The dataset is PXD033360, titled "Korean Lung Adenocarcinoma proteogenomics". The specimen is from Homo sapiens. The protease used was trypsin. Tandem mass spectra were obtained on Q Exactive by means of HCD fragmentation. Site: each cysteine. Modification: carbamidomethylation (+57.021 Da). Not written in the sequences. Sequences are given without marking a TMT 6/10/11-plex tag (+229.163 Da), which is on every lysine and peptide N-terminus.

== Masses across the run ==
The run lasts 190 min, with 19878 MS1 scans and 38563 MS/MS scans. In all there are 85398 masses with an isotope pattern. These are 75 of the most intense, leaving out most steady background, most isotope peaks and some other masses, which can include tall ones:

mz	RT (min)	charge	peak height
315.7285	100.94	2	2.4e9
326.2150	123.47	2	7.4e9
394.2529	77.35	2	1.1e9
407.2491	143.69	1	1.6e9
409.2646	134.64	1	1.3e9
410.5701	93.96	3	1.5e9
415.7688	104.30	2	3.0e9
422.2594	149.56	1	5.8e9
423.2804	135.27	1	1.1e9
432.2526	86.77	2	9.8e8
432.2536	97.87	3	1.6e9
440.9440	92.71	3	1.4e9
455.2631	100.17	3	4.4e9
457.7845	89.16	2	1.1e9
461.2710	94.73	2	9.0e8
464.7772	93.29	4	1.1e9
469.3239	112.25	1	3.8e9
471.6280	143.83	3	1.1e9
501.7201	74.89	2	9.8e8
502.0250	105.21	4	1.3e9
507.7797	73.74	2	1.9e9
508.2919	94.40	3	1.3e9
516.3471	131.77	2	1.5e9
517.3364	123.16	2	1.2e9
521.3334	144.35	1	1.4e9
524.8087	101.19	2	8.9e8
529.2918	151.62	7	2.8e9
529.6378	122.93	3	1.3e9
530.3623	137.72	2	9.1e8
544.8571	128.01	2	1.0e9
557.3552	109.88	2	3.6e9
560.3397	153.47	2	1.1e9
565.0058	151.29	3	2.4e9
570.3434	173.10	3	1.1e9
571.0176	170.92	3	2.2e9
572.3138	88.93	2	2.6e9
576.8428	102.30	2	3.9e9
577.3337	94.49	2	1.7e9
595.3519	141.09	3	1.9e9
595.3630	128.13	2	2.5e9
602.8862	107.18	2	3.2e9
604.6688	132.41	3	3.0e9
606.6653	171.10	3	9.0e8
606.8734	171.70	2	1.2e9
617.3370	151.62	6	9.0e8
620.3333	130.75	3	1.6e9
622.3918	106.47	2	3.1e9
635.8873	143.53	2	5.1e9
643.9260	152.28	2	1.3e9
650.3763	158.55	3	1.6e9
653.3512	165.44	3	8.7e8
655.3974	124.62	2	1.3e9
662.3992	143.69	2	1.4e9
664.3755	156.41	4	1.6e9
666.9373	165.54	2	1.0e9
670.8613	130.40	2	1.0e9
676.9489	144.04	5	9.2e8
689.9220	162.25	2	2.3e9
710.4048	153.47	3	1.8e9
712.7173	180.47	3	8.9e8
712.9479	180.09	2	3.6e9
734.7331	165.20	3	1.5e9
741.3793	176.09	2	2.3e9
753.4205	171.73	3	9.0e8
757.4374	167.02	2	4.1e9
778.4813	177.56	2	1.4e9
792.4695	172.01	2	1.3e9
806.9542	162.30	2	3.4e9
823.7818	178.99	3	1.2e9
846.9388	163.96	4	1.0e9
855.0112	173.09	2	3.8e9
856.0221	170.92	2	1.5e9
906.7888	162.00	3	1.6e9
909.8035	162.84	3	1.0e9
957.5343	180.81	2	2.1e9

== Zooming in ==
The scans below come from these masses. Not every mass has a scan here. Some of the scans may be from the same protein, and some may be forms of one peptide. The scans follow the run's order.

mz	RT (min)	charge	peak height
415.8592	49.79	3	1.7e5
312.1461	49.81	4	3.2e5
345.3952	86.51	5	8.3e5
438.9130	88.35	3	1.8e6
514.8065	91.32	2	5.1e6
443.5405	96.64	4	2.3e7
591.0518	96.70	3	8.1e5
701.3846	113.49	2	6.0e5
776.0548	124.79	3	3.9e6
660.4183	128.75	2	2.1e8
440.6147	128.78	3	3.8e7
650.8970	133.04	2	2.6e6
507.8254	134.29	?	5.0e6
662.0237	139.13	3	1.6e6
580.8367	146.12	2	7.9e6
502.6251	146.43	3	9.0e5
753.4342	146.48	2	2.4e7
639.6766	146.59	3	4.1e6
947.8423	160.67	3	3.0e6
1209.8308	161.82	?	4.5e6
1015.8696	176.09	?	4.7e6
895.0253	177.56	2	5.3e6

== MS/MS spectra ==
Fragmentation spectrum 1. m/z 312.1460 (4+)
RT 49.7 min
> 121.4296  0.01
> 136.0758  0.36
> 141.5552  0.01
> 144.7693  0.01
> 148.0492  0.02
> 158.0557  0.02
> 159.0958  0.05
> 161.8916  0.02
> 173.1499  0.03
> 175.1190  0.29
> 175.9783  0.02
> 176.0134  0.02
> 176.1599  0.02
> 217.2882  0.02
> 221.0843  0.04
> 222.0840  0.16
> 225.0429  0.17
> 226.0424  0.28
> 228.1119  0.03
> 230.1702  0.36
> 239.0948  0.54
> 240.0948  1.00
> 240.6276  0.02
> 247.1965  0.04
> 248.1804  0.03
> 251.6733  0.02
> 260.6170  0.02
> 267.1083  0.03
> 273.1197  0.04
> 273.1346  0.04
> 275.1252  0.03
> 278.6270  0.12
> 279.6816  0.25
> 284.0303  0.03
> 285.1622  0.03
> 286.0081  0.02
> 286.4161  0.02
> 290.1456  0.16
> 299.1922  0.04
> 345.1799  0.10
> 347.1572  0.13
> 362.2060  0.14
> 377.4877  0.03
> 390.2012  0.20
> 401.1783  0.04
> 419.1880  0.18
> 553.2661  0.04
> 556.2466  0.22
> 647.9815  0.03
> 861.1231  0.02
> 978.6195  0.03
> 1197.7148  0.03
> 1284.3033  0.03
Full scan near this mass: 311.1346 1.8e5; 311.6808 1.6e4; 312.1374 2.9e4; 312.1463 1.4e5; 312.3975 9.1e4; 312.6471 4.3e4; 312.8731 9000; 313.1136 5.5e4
Annotated peaks:
y1: 175.1190
y2: 290.1456
y3: 419.1880
y4: 556.2466
y4++: 278.6270
y5++: 347.1572
b1: 390.2012
b2: 553.2661
y2-NH3: 273.1197
y3-H2O: 401.1783
a1: 362.2060
Imm-Y: 136.0758
tag ion: 230.1702
Top hit: CYHHEDR
Confidence in the match: 99%
Could also be: none
Protein: Zinc finger MIZ domain-containing protein 1 (ZMIZ1, Q9ULJ6) (or a close relative)

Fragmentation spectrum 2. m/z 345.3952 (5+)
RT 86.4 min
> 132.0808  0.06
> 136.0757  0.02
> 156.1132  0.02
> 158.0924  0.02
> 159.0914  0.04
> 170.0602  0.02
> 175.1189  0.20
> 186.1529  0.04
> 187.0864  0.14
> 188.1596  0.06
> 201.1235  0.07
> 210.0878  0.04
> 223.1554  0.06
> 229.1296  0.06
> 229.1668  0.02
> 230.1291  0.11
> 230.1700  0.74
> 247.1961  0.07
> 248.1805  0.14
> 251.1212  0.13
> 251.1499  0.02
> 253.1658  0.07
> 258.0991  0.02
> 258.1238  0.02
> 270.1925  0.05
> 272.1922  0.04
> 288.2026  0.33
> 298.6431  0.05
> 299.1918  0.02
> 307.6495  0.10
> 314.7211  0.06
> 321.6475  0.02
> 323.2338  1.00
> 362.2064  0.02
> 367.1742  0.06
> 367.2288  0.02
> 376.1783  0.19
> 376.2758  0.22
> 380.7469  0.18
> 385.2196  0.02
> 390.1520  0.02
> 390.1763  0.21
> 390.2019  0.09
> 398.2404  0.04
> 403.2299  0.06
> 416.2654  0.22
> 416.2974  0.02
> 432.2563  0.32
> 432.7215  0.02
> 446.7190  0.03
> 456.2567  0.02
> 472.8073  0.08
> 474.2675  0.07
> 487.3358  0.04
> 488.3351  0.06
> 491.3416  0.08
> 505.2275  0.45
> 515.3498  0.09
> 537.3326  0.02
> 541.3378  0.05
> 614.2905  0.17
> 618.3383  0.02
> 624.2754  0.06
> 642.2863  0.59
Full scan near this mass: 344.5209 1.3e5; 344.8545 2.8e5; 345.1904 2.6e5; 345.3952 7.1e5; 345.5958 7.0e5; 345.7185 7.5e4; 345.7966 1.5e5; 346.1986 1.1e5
Annotated peaks:
y1: 376.2758
y3++: 323.2338
y4++: 380.7469
y5++: 416.2654
y6++: 472.8073
y7++: 541.3378
b1: 390.2019
b2: 505.2275
b3: 642.2863
b3++: 321.6475
b4++: 390.1763
b5++: 446.7190
y2-NH3: 515.3498
y3-NH3++: 314.7211
b3-H2O: 624.2754
a1: 362.2064
a3: 614.2905
internal-HI-CO: 223.1554
internal-HI: 251.1499
internal-LR: 270.1925
internal-DLR: 385.2196
internal-DHH: 390.1520
internal-ADLR: 456.2567
tag ion: 230.1700
Top hit: CDHHIADLRK
Confidence in the match: 99%
Could also be: none
Protein: Growth arrest-specific protein 7 (GAS7, O60861)

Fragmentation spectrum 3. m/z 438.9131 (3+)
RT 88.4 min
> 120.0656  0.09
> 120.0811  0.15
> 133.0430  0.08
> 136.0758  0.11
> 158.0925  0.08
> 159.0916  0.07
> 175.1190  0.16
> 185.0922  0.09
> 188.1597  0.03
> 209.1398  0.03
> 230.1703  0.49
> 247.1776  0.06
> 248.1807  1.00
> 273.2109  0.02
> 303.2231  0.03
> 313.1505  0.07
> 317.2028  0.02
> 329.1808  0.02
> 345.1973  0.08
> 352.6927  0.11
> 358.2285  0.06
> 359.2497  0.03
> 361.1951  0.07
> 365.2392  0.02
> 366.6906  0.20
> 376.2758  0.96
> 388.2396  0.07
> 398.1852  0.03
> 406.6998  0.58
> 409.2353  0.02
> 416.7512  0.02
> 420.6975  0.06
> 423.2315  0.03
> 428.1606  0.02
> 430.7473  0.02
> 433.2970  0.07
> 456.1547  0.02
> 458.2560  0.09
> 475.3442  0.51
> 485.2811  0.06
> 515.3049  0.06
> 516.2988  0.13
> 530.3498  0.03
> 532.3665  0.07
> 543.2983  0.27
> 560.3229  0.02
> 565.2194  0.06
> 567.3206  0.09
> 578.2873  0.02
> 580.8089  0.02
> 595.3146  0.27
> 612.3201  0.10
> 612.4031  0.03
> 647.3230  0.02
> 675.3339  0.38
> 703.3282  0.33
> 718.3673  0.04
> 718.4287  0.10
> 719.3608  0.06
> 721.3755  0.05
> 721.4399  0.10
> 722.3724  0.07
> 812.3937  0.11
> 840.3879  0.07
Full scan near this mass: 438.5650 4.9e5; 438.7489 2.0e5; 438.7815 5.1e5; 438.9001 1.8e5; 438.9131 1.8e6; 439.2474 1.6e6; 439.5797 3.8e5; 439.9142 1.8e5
Annotated peaks:
y1: 376.2758
y2: 475.3442
y3: 612.4031
b3: 543.2983
b4: 703.3282
b5: 840.3879
b5++: 420.6975
y1-NH3: 359.2497
a3: 515.3049
a4: 675.3339
a5: 812.3937
Imm-C(cam): 133.0430
tag ion: 230.1703
Top hit: ESPCHVK
Confidence in the match: 80%
Could also be: none
Protein: Probable E3 ubiquitin-protein ligase HERC3 (HERC3, Q15034), if the peptide is right

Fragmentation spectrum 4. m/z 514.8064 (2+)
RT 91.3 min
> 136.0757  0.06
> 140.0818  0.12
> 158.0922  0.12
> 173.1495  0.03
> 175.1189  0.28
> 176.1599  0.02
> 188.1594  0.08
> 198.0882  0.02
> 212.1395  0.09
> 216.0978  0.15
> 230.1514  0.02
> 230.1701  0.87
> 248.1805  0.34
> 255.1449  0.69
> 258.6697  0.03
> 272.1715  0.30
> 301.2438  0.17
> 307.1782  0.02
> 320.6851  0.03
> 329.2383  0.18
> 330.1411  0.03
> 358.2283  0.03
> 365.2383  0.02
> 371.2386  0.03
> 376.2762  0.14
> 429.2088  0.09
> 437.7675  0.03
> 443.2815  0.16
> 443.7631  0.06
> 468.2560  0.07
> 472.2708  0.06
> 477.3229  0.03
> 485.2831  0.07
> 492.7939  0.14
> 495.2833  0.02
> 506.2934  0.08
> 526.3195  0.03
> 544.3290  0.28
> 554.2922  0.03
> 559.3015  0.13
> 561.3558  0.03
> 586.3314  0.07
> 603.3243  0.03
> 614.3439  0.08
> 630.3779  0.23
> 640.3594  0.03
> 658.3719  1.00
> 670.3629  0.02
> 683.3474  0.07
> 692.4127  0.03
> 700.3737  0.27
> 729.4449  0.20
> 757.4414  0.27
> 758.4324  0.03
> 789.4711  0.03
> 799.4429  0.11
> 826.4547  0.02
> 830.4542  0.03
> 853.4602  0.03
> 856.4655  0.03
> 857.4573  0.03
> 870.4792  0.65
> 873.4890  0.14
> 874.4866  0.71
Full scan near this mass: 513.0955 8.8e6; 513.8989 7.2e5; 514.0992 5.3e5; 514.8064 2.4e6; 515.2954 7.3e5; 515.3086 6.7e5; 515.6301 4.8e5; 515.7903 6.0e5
Annotated peaks:
y1: 175.1189
y2: 272.1715
y3: 371.2386
y4: 485.2831
y5: 586.3314
y6: 700.3737
b1: 329.2383
b2: 443.2815
b3: 544.3290
b4: 658.3719
b5: 757.4414
y1-NH3: 158.0922
y2-NH3: 255.1449
y4-NH3: 468.2560
y6-NH3: 683.3474
b3-H2O: 526.3195
b4-H2O: 640.3594
a1: 301.2438
a4: 630.3779
a5: 729.4449
precursor-NH3++: 506.2934
internal-NT-H2O: 198.0882
internal-NT: 216.0978
internal-NTN: 330.1411
internal-NTNV: 429.2088
tag ion: 230.1701
Top hit: VNTNVPR
Confidence in the match: 99%
Could also be: none
Protein: Macrophage migration inhibitory factor (MIF, P14174)

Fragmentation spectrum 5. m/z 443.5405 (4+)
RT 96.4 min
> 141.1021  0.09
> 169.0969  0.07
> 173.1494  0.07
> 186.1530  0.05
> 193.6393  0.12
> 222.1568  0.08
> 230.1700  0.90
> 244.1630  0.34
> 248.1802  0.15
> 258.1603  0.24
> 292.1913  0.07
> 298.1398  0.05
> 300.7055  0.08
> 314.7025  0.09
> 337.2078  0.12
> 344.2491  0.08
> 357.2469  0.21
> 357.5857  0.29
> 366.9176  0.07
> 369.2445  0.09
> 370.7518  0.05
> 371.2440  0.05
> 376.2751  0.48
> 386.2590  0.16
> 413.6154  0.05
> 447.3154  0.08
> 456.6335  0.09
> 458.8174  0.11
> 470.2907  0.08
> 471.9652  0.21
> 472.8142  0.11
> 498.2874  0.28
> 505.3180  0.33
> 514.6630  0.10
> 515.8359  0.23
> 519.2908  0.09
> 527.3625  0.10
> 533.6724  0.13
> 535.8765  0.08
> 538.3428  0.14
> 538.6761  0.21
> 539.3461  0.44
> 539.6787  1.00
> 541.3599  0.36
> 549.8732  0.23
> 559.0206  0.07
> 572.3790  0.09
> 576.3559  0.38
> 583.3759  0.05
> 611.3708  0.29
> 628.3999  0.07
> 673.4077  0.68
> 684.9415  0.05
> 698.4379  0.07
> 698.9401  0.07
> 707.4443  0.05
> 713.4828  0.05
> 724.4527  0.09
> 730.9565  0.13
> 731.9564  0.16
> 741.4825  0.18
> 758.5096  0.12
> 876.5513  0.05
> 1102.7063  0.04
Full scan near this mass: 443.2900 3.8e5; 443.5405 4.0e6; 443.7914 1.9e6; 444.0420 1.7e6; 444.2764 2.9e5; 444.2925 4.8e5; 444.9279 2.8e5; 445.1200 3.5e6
Annotated peaks:
y1: 376.2751
y2: 505.3180
y3: 576.3559
y4: 673.4077
y4++: 337.2078
y5++: 515.8359
y6++: 572.3790
b1++: 193.6393
b2++: 258.1603
b3: 628.3999
b3++: 314.7025
b4: 741.4825
b4++: 371.2440
b5++: 549.8732
b5+++: 366.9176
b8++: 698.4379
b2-NH3: 498.2874
b3-NH3: 611.3708
b4-NH3: 724.4527
b5-NH3++: 541.3599
a4: 713.4828
internal-PA-CO: 141.1021
internal-PA: 169.0969
internal-PAE: 298.1398
tag ion: 230.1700
b8++ iso1: 698.9401
Top hit: REIIKPAEK
Confidence in the match: 99%
Could also be: none
Protein: Periostin (POSTN, Q15063)

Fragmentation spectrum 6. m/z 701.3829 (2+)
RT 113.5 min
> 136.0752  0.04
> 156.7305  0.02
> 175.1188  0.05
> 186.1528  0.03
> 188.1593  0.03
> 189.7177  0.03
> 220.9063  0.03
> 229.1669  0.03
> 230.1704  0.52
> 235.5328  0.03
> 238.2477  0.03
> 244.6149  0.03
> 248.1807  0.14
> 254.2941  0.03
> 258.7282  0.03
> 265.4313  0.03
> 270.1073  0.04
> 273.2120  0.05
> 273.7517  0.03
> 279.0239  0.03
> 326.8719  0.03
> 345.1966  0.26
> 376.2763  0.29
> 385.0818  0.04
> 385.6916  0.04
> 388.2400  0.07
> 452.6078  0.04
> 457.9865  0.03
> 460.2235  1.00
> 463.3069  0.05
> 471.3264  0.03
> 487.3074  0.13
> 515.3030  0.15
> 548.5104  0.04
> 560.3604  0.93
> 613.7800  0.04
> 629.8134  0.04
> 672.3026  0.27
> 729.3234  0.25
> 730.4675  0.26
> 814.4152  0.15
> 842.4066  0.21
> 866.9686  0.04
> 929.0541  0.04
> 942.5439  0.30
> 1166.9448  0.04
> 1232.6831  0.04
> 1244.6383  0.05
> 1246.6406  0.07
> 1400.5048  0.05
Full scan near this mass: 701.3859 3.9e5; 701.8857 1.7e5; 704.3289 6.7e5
Annotated peaks:
y1: 376.2763
y2: 463.3069
y3: 560.3604
y5: 730.4675
y7: 942.5439
b1: 345.1966
b2: 460.2235
b4: 672.3026
b5: 729.3234
b6: 842.4066
a6: 814.4152
internal-PDG: 270.1073
tag ion: 230.1704
Top hit: DDPDGIPSK
Confidence in the match: 99%
Could also be: none
Protein: Zinc finger MIZ domain-containing protein 1 (ZMIZ1, Q9ULJ6)

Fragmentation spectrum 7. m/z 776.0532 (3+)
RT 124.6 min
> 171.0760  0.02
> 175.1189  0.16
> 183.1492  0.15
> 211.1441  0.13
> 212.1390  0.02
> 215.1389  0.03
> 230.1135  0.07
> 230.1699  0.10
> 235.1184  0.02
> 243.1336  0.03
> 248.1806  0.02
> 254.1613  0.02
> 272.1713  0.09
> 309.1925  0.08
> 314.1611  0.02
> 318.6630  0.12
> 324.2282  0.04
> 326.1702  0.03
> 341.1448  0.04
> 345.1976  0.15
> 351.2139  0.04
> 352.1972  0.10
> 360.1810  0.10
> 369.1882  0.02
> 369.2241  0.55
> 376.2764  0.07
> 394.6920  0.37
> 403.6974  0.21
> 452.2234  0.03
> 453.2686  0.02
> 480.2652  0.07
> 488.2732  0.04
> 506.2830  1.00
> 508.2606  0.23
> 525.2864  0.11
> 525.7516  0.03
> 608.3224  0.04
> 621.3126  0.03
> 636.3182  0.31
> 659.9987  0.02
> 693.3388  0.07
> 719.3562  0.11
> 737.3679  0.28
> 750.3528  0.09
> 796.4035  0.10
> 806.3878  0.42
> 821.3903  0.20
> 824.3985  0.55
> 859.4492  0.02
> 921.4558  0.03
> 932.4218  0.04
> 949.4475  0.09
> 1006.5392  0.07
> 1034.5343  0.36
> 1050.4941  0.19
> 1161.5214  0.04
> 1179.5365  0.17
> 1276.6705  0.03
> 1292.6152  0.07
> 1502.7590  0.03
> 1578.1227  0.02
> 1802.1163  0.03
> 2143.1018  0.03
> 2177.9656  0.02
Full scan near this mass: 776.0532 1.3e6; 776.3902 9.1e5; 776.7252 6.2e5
Annotated peaks:
y1: 175.1189
y2: 272.1713
y3: 369.2241
y4: 506.2830
y5: 621.3126
y6: 750.3528
y7: 821.3903
y8: 949.4475
y9: 1050.4941
y9++: 525.7516
y10: 1179.5365
y11: 1292.6152
y13: 1502.7590
b1: 345.1976
b2: 508.2606
b3: 636.3182
b4: 737.3679
b5: 824.3985
b6: 921.4558
b7: 1034.5343
b9: 1276.6705
y2-H2O: 254.1613
y3-H2O: 351.2139
y3-NH3: 352.1972
y4-H2O: 488.2732
y8-NH3: 932.4218
y10-H2O: 1161.5214
b4-H2O: 719.3562
b5-H2O: 806.3878
a2: 480.2652
a3: 608.3224
a5: 796.4035
a7: 1006.5392
internal-PL-CO: 183.1492
internal-PL: 211.1441
internal-LE-CO: 215.1389
internal-QT: 230.1135
internal-HP: 235.1184
internal-LE: 243.1336
internal-PLL: 324.2282
internal-PLLE: 453.2686
tag ion: 230.1699
Top hit: DYQTSPLLETQAEDHPPR
Confidence in the match: 99%
Could also be: none
Protein: Scinderin (SCIN, Q9Y6U3)

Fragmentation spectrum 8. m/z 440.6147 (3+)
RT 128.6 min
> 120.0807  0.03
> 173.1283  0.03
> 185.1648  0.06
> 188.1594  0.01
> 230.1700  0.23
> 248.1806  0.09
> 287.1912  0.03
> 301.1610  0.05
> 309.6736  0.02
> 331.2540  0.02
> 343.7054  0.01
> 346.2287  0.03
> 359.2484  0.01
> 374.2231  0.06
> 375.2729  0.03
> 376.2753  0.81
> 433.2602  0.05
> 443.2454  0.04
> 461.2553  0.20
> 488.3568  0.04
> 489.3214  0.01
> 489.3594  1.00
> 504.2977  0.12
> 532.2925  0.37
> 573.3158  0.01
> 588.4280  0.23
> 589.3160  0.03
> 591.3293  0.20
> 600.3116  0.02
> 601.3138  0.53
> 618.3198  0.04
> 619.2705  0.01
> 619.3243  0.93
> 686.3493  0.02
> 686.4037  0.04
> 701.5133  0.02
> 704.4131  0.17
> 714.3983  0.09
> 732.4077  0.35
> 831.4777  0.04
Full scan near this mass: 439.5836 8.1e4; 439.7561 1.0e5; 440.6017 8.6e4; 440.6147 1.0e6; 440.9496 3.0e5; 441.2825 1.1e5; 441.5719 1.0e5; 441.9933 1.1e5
Annotated peaks:
y1: 376.2753
y2: 489.3594
y3: 588.4280
y4: 701.5133
b1: 287.1912
b2: 374.2231
b3: 461.2553
b4: 532.2925
b5: 619.3243
b6: 732.4077
b7: 831.4777
y1-NH3: 359.2484
b3-H2O: 443.2454
b5-H2O: 601.3138
b6-H2O: 714.3983
a2: 346.2287
a3: 433.2602
a4: 504.2977
a5: 591.3293
a6: 704.4131
tag ion: 230.1700
Top hit: GSSASLVLK
Confidence in the match: 99%
Could also be: none
Protein: Solute carrier family 25 member 3 (SLC25A3, Q00325)

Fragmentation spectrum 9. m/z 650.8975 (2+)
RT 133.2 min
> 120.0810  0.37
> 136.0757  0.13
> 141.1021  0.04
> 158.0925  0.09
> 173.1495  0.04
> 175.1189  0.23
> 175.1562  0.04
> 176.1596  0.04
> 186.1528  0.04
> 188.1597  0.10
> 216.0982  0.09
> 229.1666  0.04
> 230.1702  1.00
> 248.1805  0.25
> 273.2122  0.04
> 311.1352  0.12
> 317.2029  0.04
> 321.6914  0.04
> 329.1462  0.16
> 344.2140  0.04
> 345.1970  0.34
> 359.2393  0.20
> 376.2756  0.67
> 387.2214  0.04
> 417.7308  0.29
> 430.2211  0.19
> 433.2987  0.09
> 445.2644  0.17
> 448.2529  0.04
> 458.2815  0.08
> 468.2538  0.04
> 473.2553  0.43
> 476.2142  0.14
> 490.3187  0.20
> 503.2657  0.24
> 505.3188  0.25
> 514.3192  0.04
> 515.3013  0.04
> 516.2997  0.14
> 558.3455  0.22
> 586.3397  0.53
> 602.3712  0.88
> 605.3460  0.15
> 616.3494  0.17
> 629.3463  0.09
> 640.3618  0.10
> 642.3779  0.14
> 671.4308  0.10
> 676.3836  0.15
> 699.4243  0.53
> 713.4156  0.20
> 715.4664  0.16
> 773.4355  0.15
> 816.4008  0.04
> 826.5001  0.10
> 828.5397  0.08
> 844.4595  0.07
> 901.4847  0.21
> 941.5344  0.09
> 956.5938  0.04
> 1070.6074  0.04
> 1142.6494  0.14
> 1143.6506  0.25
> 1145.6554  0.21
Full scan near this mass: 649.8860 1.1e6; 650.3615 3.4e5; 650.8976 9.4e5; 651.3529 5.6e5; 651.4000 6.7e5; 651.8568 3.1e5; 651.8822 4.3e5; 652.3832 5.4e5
Annotated peaks:
y1: 376.2756
y2: 505.3188
y3: 602.3712
y5: 828.5397
y6: 956.5938
b1: 345.1970
b2: 473.2553
b3: 586.3397
b4: 699.4243
a1: 317.2029
a2: 445.2644
a3: 558.3455
a4: 671.4308
precursor-NH3++: 642.3779
tag ion: 230.1702
Top hit: DQLLPEK
Confidence in the match: 99%
Could also be: none
Protein: Zinc finger protein 384 (ZNF384, Q8TF68)

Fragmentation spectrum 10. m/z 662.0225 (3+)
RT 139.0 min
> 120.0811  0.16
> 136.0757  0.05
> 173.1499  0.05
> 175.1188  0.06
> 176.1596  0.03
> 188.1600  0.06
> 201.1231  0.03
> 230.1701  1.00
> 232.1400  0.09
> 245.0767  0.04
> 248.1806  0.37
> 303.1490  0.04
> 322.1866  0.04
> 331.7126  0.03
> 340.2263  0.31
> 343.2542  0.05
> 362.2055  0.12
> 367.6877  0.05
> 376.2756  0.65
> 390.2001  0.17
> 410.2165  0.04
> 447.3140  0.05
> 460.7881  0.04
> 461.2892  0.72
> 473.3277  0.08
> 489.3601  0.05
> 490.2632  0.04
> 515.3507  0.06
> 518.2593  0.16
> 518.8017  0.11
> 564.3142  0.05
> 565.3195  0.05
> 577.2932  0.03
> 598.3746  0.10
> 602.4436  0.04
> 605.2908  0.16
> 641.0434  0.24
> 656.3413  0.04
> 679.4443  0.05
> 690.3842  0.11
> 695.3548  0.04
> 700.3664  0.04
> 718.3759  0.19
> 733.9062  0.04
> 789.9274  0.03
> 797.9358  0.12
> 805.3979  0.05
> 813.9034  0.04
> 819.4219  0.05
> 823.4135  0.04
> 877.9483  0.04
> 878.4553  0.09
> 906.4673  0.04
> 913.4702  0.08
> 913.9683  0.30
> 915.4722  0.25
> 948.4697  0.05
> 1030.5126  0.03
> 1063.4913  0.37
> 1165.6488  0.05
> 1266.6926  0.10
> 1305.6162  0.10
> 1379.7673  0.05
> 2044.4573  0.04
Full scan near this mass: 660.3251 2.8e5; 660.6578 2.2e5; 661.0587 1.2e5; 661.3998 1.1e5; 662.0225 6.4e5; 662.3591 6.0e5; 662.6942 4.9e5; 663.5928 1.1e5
Annotated peaks:
y1: 376.2756
y3: 679.4443
y3++: 340.2263
y5++: 461.2892
y6++: 518.8017
y7: 1165.6488
y8: 1266.6926
y9: 1379.7673
y9++: 690.3842
y10++: 733.9062
y11++: 797.9358
b1: 390.2001
b2: 518.2593
b3: 605.2908
b4: 718.3759
b5: 819.4219
b6: 948.4697
b7: 1063.4913
b9: 1305.6162
y2-NH3: 515.3507
y3-NH3++: 331.7126
b4-H2O: 700.3664
a1: 362.2055
a2: 490.2632
a3: 577.2932
precursor-NH3+++: 656.3413
internal-SL: 201.1231
internal-ED: 245.0767
Imm-F: 120.0811
tag ion: 230.1701
Top hit: CQSLTEDLEFRK
Confidence in the match: 99%
Could also be: none
Protein: Lamin-B1 (LMNB1, P20700)

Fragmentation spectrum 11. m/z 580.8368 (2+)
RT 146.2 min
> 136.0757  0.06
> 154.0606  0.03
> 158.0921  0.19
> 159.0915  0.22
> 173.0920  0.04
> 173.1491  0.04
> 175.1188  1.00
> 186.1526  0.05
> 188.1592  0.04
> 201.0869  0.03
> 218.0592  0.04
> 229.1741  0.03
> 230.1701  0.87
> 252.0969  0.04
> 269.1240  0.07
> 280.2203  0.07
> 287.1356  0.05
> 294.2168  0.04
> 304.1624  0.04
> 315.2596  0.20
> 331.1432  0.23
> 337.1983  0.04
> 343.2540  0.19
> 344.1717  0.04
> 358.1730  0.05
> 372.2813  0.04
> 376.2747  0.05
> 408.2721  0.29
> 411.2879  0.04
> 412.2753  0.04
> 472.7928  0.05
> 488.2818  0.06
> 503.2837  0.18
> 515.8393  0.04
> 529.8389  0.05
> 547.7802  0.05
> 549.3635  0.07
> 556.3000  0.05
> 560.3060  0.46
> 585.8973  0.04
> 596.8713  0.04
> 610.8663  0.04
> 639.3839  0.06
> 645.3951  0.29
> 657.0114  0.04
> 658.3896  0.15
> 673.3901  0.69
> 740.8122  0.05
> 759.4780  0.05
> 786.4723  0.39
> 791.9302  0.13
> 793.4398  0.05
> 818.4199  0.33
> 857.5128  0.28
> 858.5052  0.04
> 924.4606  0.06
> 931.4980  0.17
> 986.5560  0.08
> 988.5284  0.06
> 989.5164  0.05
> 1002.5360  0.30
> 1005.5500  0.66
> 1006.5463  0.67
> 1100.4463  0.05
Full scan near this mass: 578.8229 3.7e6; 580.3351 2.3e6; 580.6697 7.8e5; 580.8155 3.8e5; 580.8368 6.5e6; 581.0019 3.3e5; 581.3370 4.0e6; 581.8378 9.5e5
Annotated peaks:
y1: 175.1188
y2: 304.1624
y4: 488.2818
y6: 658.3896
y7: 818.4199
b1: 343.2540
b2: 503.2837
b3: 560.3060
b4: 673.3901
b5: 786.4723
b6: 857.5128
b7: 986.5560
y1-NH3: 158.0921
y2-NH3: 287.1356
y3-NH3: 358.1730
a1: 315.2596
a4: 645.3951
internal-AE-CO: 173.0920
internal-AE: 201.0869
internal-CG: 218.0592
internal-CGL: 331.1432
tag ion: 230.1701
Top hit: LCGLLAER
Confidence in the match: 99%
Could also be: none
Protein: Macrophage migration inhibitory factor (MIF, P14174)

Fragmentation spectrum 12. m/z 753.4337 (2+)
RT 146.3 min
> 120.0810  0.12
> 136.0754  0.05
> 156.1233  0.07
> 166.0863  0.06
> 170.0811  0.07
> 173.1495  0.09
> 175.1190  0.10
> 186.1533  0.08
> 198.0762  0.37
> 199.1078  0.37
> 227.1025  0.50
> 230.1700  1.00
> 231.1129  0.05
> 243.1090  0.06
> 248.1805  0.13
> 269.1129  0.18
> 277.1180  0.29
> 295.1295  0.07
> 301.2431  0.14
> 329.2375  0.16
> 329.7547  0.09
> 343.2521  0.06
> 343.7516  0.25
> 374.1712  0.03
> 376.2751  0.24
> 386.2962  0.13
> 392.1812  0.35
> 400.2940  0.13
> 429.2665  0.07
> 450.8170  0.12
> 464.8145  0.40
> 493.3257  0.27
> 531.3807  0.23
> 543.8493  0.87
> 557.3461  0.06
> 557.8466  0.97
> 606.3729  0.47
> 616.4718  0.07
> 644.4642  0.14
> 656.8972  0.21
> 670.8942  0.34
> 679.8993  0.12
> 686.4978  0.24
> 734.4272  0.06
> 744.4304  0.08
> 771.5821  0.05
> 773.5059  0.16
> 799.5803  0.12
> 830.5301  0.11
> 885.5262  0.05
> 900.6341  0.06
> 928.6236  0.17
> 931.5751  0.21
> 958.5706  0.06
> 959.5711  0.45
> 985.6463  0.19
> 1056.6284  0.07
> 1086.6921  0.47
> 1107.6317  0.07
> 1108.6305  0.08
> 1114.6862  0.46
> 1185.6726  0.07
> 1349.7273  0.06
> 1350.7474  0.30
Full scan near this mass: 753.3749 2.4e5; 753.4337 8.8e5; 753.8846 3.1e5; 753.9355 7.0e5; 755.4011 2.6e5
Annotated peaks:
y1: 166.0863
y2: 295.1295
y3: 392.1812
b1: 329.2375
b2: 686.4978
b3: 799.5803
b4: 928.6236
b4++: 464.8145
b5: 985.6463
b5++: 493.3257
b6: 1114.6862
b6++: 557.8466
b7++: 606.3729
b8++: 670.8942
y2-H2O: 277.1180
y3-H2O: 374.1712
a1: 301.2431
a3: 771.5821
a6: 1086.6921
precursor-H2O++: 744.4304
Imm-F: 120.0810
tag ion: 230.1700
Top hit: VKIEGEPEF
Confidence in the match: 99%
Could also be: none
Protein: Periostin (POSTN, Q15063)

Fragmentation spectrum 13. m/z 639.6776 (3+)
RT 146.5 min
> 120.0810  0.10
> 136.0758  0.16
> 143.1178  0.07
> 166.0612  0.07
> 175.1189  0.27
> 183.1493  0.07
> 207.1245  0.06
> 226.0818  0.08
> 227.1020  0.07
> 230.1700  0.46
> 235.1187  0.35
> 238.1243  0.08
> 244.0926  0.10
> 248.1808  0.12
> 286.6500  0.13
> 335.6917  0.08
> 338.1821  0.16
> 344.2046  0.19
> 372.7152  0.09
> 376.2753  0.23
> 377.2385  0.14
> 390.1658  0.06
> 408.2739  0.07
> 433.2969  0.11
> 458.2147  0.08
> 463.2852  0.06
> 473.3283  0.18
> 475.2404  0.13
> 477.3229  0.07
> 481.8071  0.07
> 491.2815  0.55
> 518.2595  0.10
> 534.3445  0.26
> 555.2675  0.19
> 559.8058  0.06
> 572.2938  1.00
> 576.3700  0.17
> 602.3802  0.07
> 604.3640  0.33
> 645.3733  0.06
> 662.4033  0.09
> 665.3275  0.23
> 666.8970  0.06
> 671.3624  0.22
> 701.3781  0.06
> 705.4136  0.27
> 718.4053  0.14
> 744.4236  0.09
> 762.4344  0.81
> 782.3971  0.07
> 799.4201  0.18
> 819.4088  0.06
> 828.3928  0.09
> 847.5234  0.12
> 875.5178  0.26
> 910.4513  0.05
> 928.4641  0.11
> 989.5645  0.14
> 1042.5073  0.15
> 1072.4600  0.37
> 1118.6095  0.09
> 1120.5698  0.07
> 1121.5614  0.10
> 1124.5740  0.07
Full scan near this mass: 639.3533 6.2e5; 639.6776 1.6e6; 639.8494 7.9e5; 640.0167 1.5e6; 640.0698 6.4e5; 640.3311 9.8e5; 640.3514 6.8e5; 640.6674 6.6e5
Annotated peaks:
y1: 175.1189
y2: 338.1821
y3: 475.2404
y3++: 238.1243
y4: 572.2938
y4++: 286.6500
y5: 671.3624
y6: 799.4201
y7: 928.4641
y8: 1042.5073
b1: 377.2385
b2: 491.2815
b3: 604.3640
b4: 705.4136
b5: 762.4344
b6: 875.5178
b7: 989.5645
b8: 1118.6095
y3-NH3: 458.2147
y4-NH3: 555.2675
y6-NH3: 782.3971
y7-H2O: 910.4513
b5-H2O: 744.4236
a2: 463.2852
a3: 576.3700
a6: 847.5234
internal-PH-CO: 207.1245
internal-NE-H2O: 226.0818
internal-PH: 235.1187
internal-NE: 244.0926
Imm-F: 120.0810
Imm-Y: 136.0758
tag ion: 230.1700
Top hit: FNLTGLNEQVPHYR
Confidence in the match: 99%
Could also be: none
Protein: Casein kinase II subunit beta (CSNK2B, P67870)
Probable second peptide in the scan: QCFYEDIAQGTK (3+, m/z 640.00): y1 376.2753, y2 477.3229, b2 518.2595, y3 534.3445, y4 662.4033, b3 665.3275, b4 828.3928, b6 1072.4600

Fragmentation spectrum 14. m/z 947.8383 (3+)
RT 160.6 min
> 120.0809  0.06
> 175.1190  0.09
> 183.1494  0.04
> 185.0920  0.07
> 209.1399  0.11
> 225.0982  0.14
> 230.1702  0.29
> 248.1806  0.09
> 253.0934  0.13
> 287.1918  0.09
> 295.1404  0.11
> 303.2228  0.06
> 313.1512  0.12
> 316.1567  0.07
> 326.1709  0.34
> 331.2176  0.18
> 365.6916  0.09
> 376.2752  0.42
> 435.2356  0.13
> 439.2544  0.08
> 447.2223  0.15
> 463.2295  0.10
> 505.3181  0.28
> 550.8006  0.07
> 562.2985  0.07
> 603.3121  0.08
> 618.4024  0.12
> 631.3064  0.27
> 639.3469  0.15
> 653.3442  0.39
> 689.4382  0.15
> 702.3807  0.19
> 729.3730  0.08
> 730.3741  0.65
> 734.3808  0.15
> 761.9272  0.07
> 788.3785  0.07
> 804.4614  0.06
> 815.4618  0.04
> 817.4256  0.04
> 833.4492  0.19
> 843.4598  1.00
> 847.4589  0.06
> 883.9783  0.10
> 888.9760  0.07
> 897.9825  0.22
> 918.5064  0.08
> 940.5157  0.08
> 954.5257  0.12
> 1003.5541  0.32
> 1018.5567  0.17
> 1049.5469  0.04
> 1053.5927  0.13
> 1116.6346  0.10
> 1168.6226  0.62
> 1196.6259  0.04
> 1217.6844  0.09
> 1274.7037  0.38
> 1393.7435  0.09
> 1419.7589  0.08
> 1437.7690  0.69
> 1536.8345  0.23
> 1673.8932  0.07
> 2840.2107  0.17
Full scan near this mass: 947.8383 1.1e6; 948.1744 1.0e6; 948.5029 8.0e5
Annotated peaks:
y1: 175.1190
y7: 734.3808
y8: 833.4492
y10: 1003.5541
y11: 1116.6346
y12: 1217.6844
y13: 1274.7037
y14: 1437.7690
y15: 1536.8345
y16: 1673.8932
b1: 287.1918
b2: 447.2223
b4: 631.3064
b5: 730.3741
b6: 843.4598
b7: 940.5157
b8: 1053.5927
b9: 1168.6226
b10++: 653.3442
y14-H2O: 1419.7589
a4: 603.3121
a5: 702.3807
a6: 815.4618
internal-P(+15.99)A: 185.0920
internal-DH-CO: 225.0982
internal-DH: 253.0934
internal-PID: 326.1709
internal-LPID: 439.2544
internal-PIDH: 463.2295
internal-PIDHV: 562.2985
tag ion: 230.1702
Top hit: GCP(+15.99)AVLPIDHVYGTLGIVGATTTQR
Confidence in the match: 75%
Could also be: none
Protein: Periostin (POSTN, Q15063), if the peptide is right

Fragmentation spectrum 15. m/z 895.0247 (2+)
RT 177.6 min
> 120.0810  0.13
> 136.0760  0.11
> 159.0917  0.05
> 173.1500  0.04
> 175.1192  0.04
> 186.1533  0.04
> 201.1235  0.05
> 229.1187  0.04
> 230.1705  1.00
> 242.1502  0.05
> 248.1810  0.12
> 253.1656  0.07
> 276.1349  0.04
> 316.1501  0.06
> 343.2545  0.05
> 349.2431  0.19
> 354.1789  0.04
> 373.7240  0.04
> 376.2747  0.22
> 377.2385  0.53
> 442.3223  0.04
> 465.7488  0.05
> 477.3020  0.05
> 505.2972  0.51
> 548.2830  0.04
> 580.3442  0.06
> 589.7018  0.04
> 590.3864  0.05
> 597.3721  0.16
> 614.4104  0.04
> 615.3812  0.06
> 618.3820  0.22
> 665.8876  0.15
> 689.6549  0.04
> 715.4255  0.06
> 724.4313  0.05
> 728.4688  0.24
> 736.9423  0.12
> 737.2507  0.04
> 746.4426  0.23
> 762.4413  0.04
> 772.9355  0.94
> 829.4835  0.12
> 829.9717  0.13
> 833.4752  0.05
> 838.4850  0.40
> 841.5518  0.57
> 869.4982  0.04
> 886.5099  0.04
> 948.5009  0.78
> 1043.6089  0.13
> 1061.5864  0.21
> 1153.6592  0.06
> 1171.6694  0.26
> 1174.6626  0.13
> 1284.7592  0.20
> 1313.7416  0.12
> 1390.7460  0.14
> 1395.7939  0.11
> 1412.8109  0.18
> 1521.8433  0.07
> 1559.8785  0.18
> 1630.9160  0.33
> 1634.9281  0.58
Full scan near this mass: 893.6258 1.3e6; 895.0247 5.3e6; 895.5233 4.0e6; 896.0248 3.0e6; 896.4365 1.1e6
Annotated peaks:
y5: 615.3812
y6: 728.4688
y7: 841.5518
y9: 1043.6089
y10: 1171.6694
y11: 1284.7592
y12: 1412.8109
b1: 377.2385
b2: 505.2972
b3: 618.3820
b4: 746.4426
b5: 833.4752
b6: 948.5009
b7: 1061.5864
b8: 1174.6626
b9++: 665.8876
b10++: 715.4255
b11++: 772.9355
b12++: 829.4835
y5-H2O: 597.3721
y10-H2O: 1153.6592
y12-NH3: 1395.7939
b9-NH3: 1313.7416
a1: 349.2431
a2: 477.3020
a3: 590.3864
precursor-NH3++: 886.5099
internal-DL-CO: 201.1235
internal-DL: 229.1187
internal-QL: 242.1502
internal-SDL: 316.1501
Imm-F: 120.0810
tag ion: 230.1705
Top hit: FQLQSDLLRVDII
Confidence in the match: 99%
Could also be: none
Protein: Galactose mutarotase (GALM, Q96C23)

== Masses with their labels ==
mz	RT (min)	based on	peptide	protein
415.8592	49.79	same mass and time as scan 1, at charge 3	CYHHEDR	ZMIZ1 (or a close relative)
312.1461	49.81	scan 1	CYHHEDR	ZMIZ1 (or a close relative)
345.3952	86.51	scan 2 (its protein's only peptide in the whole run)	CDHHIADLRK	GAS7 (rests on one peptide)
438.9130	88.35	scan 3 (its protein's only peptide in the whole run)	ESPCHVK (uncertain)	HERC3, if the peptide is right (rests on one peptide)
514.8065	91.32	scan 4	VNTNVPR	MIF
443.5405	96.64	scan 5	REIIKPAEK	POSTN
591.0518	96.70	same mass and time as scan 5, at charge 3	REIIKPAEK	POSTN
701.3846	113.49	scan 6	DDPDGIPSK	ZMIZ1
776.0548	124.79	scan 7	DYQTSPLLETQAEDHPPR	SCIN
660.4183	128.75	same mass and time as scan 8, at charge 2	GSSASLVLK	SLC25A3
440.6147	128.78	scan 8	GSSASLVLK	SLC25A3
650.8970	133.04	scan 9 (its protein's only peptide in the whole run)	DQLLPEK	ZNF384 (rests on one peptide)
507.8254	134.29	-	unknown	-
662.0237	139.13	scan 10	CQSLTEDLEFRK	LMNB1
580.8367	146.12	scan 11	LCGLLAER	MIF
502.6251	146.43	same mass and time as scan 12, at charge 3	VKIEGEPEF	POSTN
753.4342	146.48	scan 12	VKIEGEPEF	POSTN
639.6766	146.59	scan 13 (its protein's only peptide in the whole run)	FNLTGLNEQVPHYR	CSNK2B (rests on one peptide)
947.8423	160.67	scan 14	GCP(+15.99)AVLPIDHVYGTLGIVGATTTQR (uncertain)	POSTN, if the peptide is right
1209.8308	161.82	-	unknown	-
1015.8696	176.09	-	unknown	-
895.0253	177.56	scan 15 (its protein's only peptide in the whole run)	FQLQSDLLRVDII	GALM (rests on one peptide)

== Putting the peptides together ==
- Scans 1 and 6: 2 peptides of Zinc finger MIZ domain-containing protein 1 (ZMIZ1, Q9ULJ6). These scans cover residues 612-618 and 835-843 of its 1067 residues. 1 of the peptides could also come from a close relative.
- Scans 4 and 11: 2 peptides of Macrophage migration inhibitory factor (MIF, P14174). These scans cover residues 6-12 and 80-87 of its 115 residues.
- Scans 5 and 12: 2 peptides of Periostin (POSTN, Q15063). These scans cover residues 489-497 and 703-711 of its 836 residues. Scan 14 may belong here too.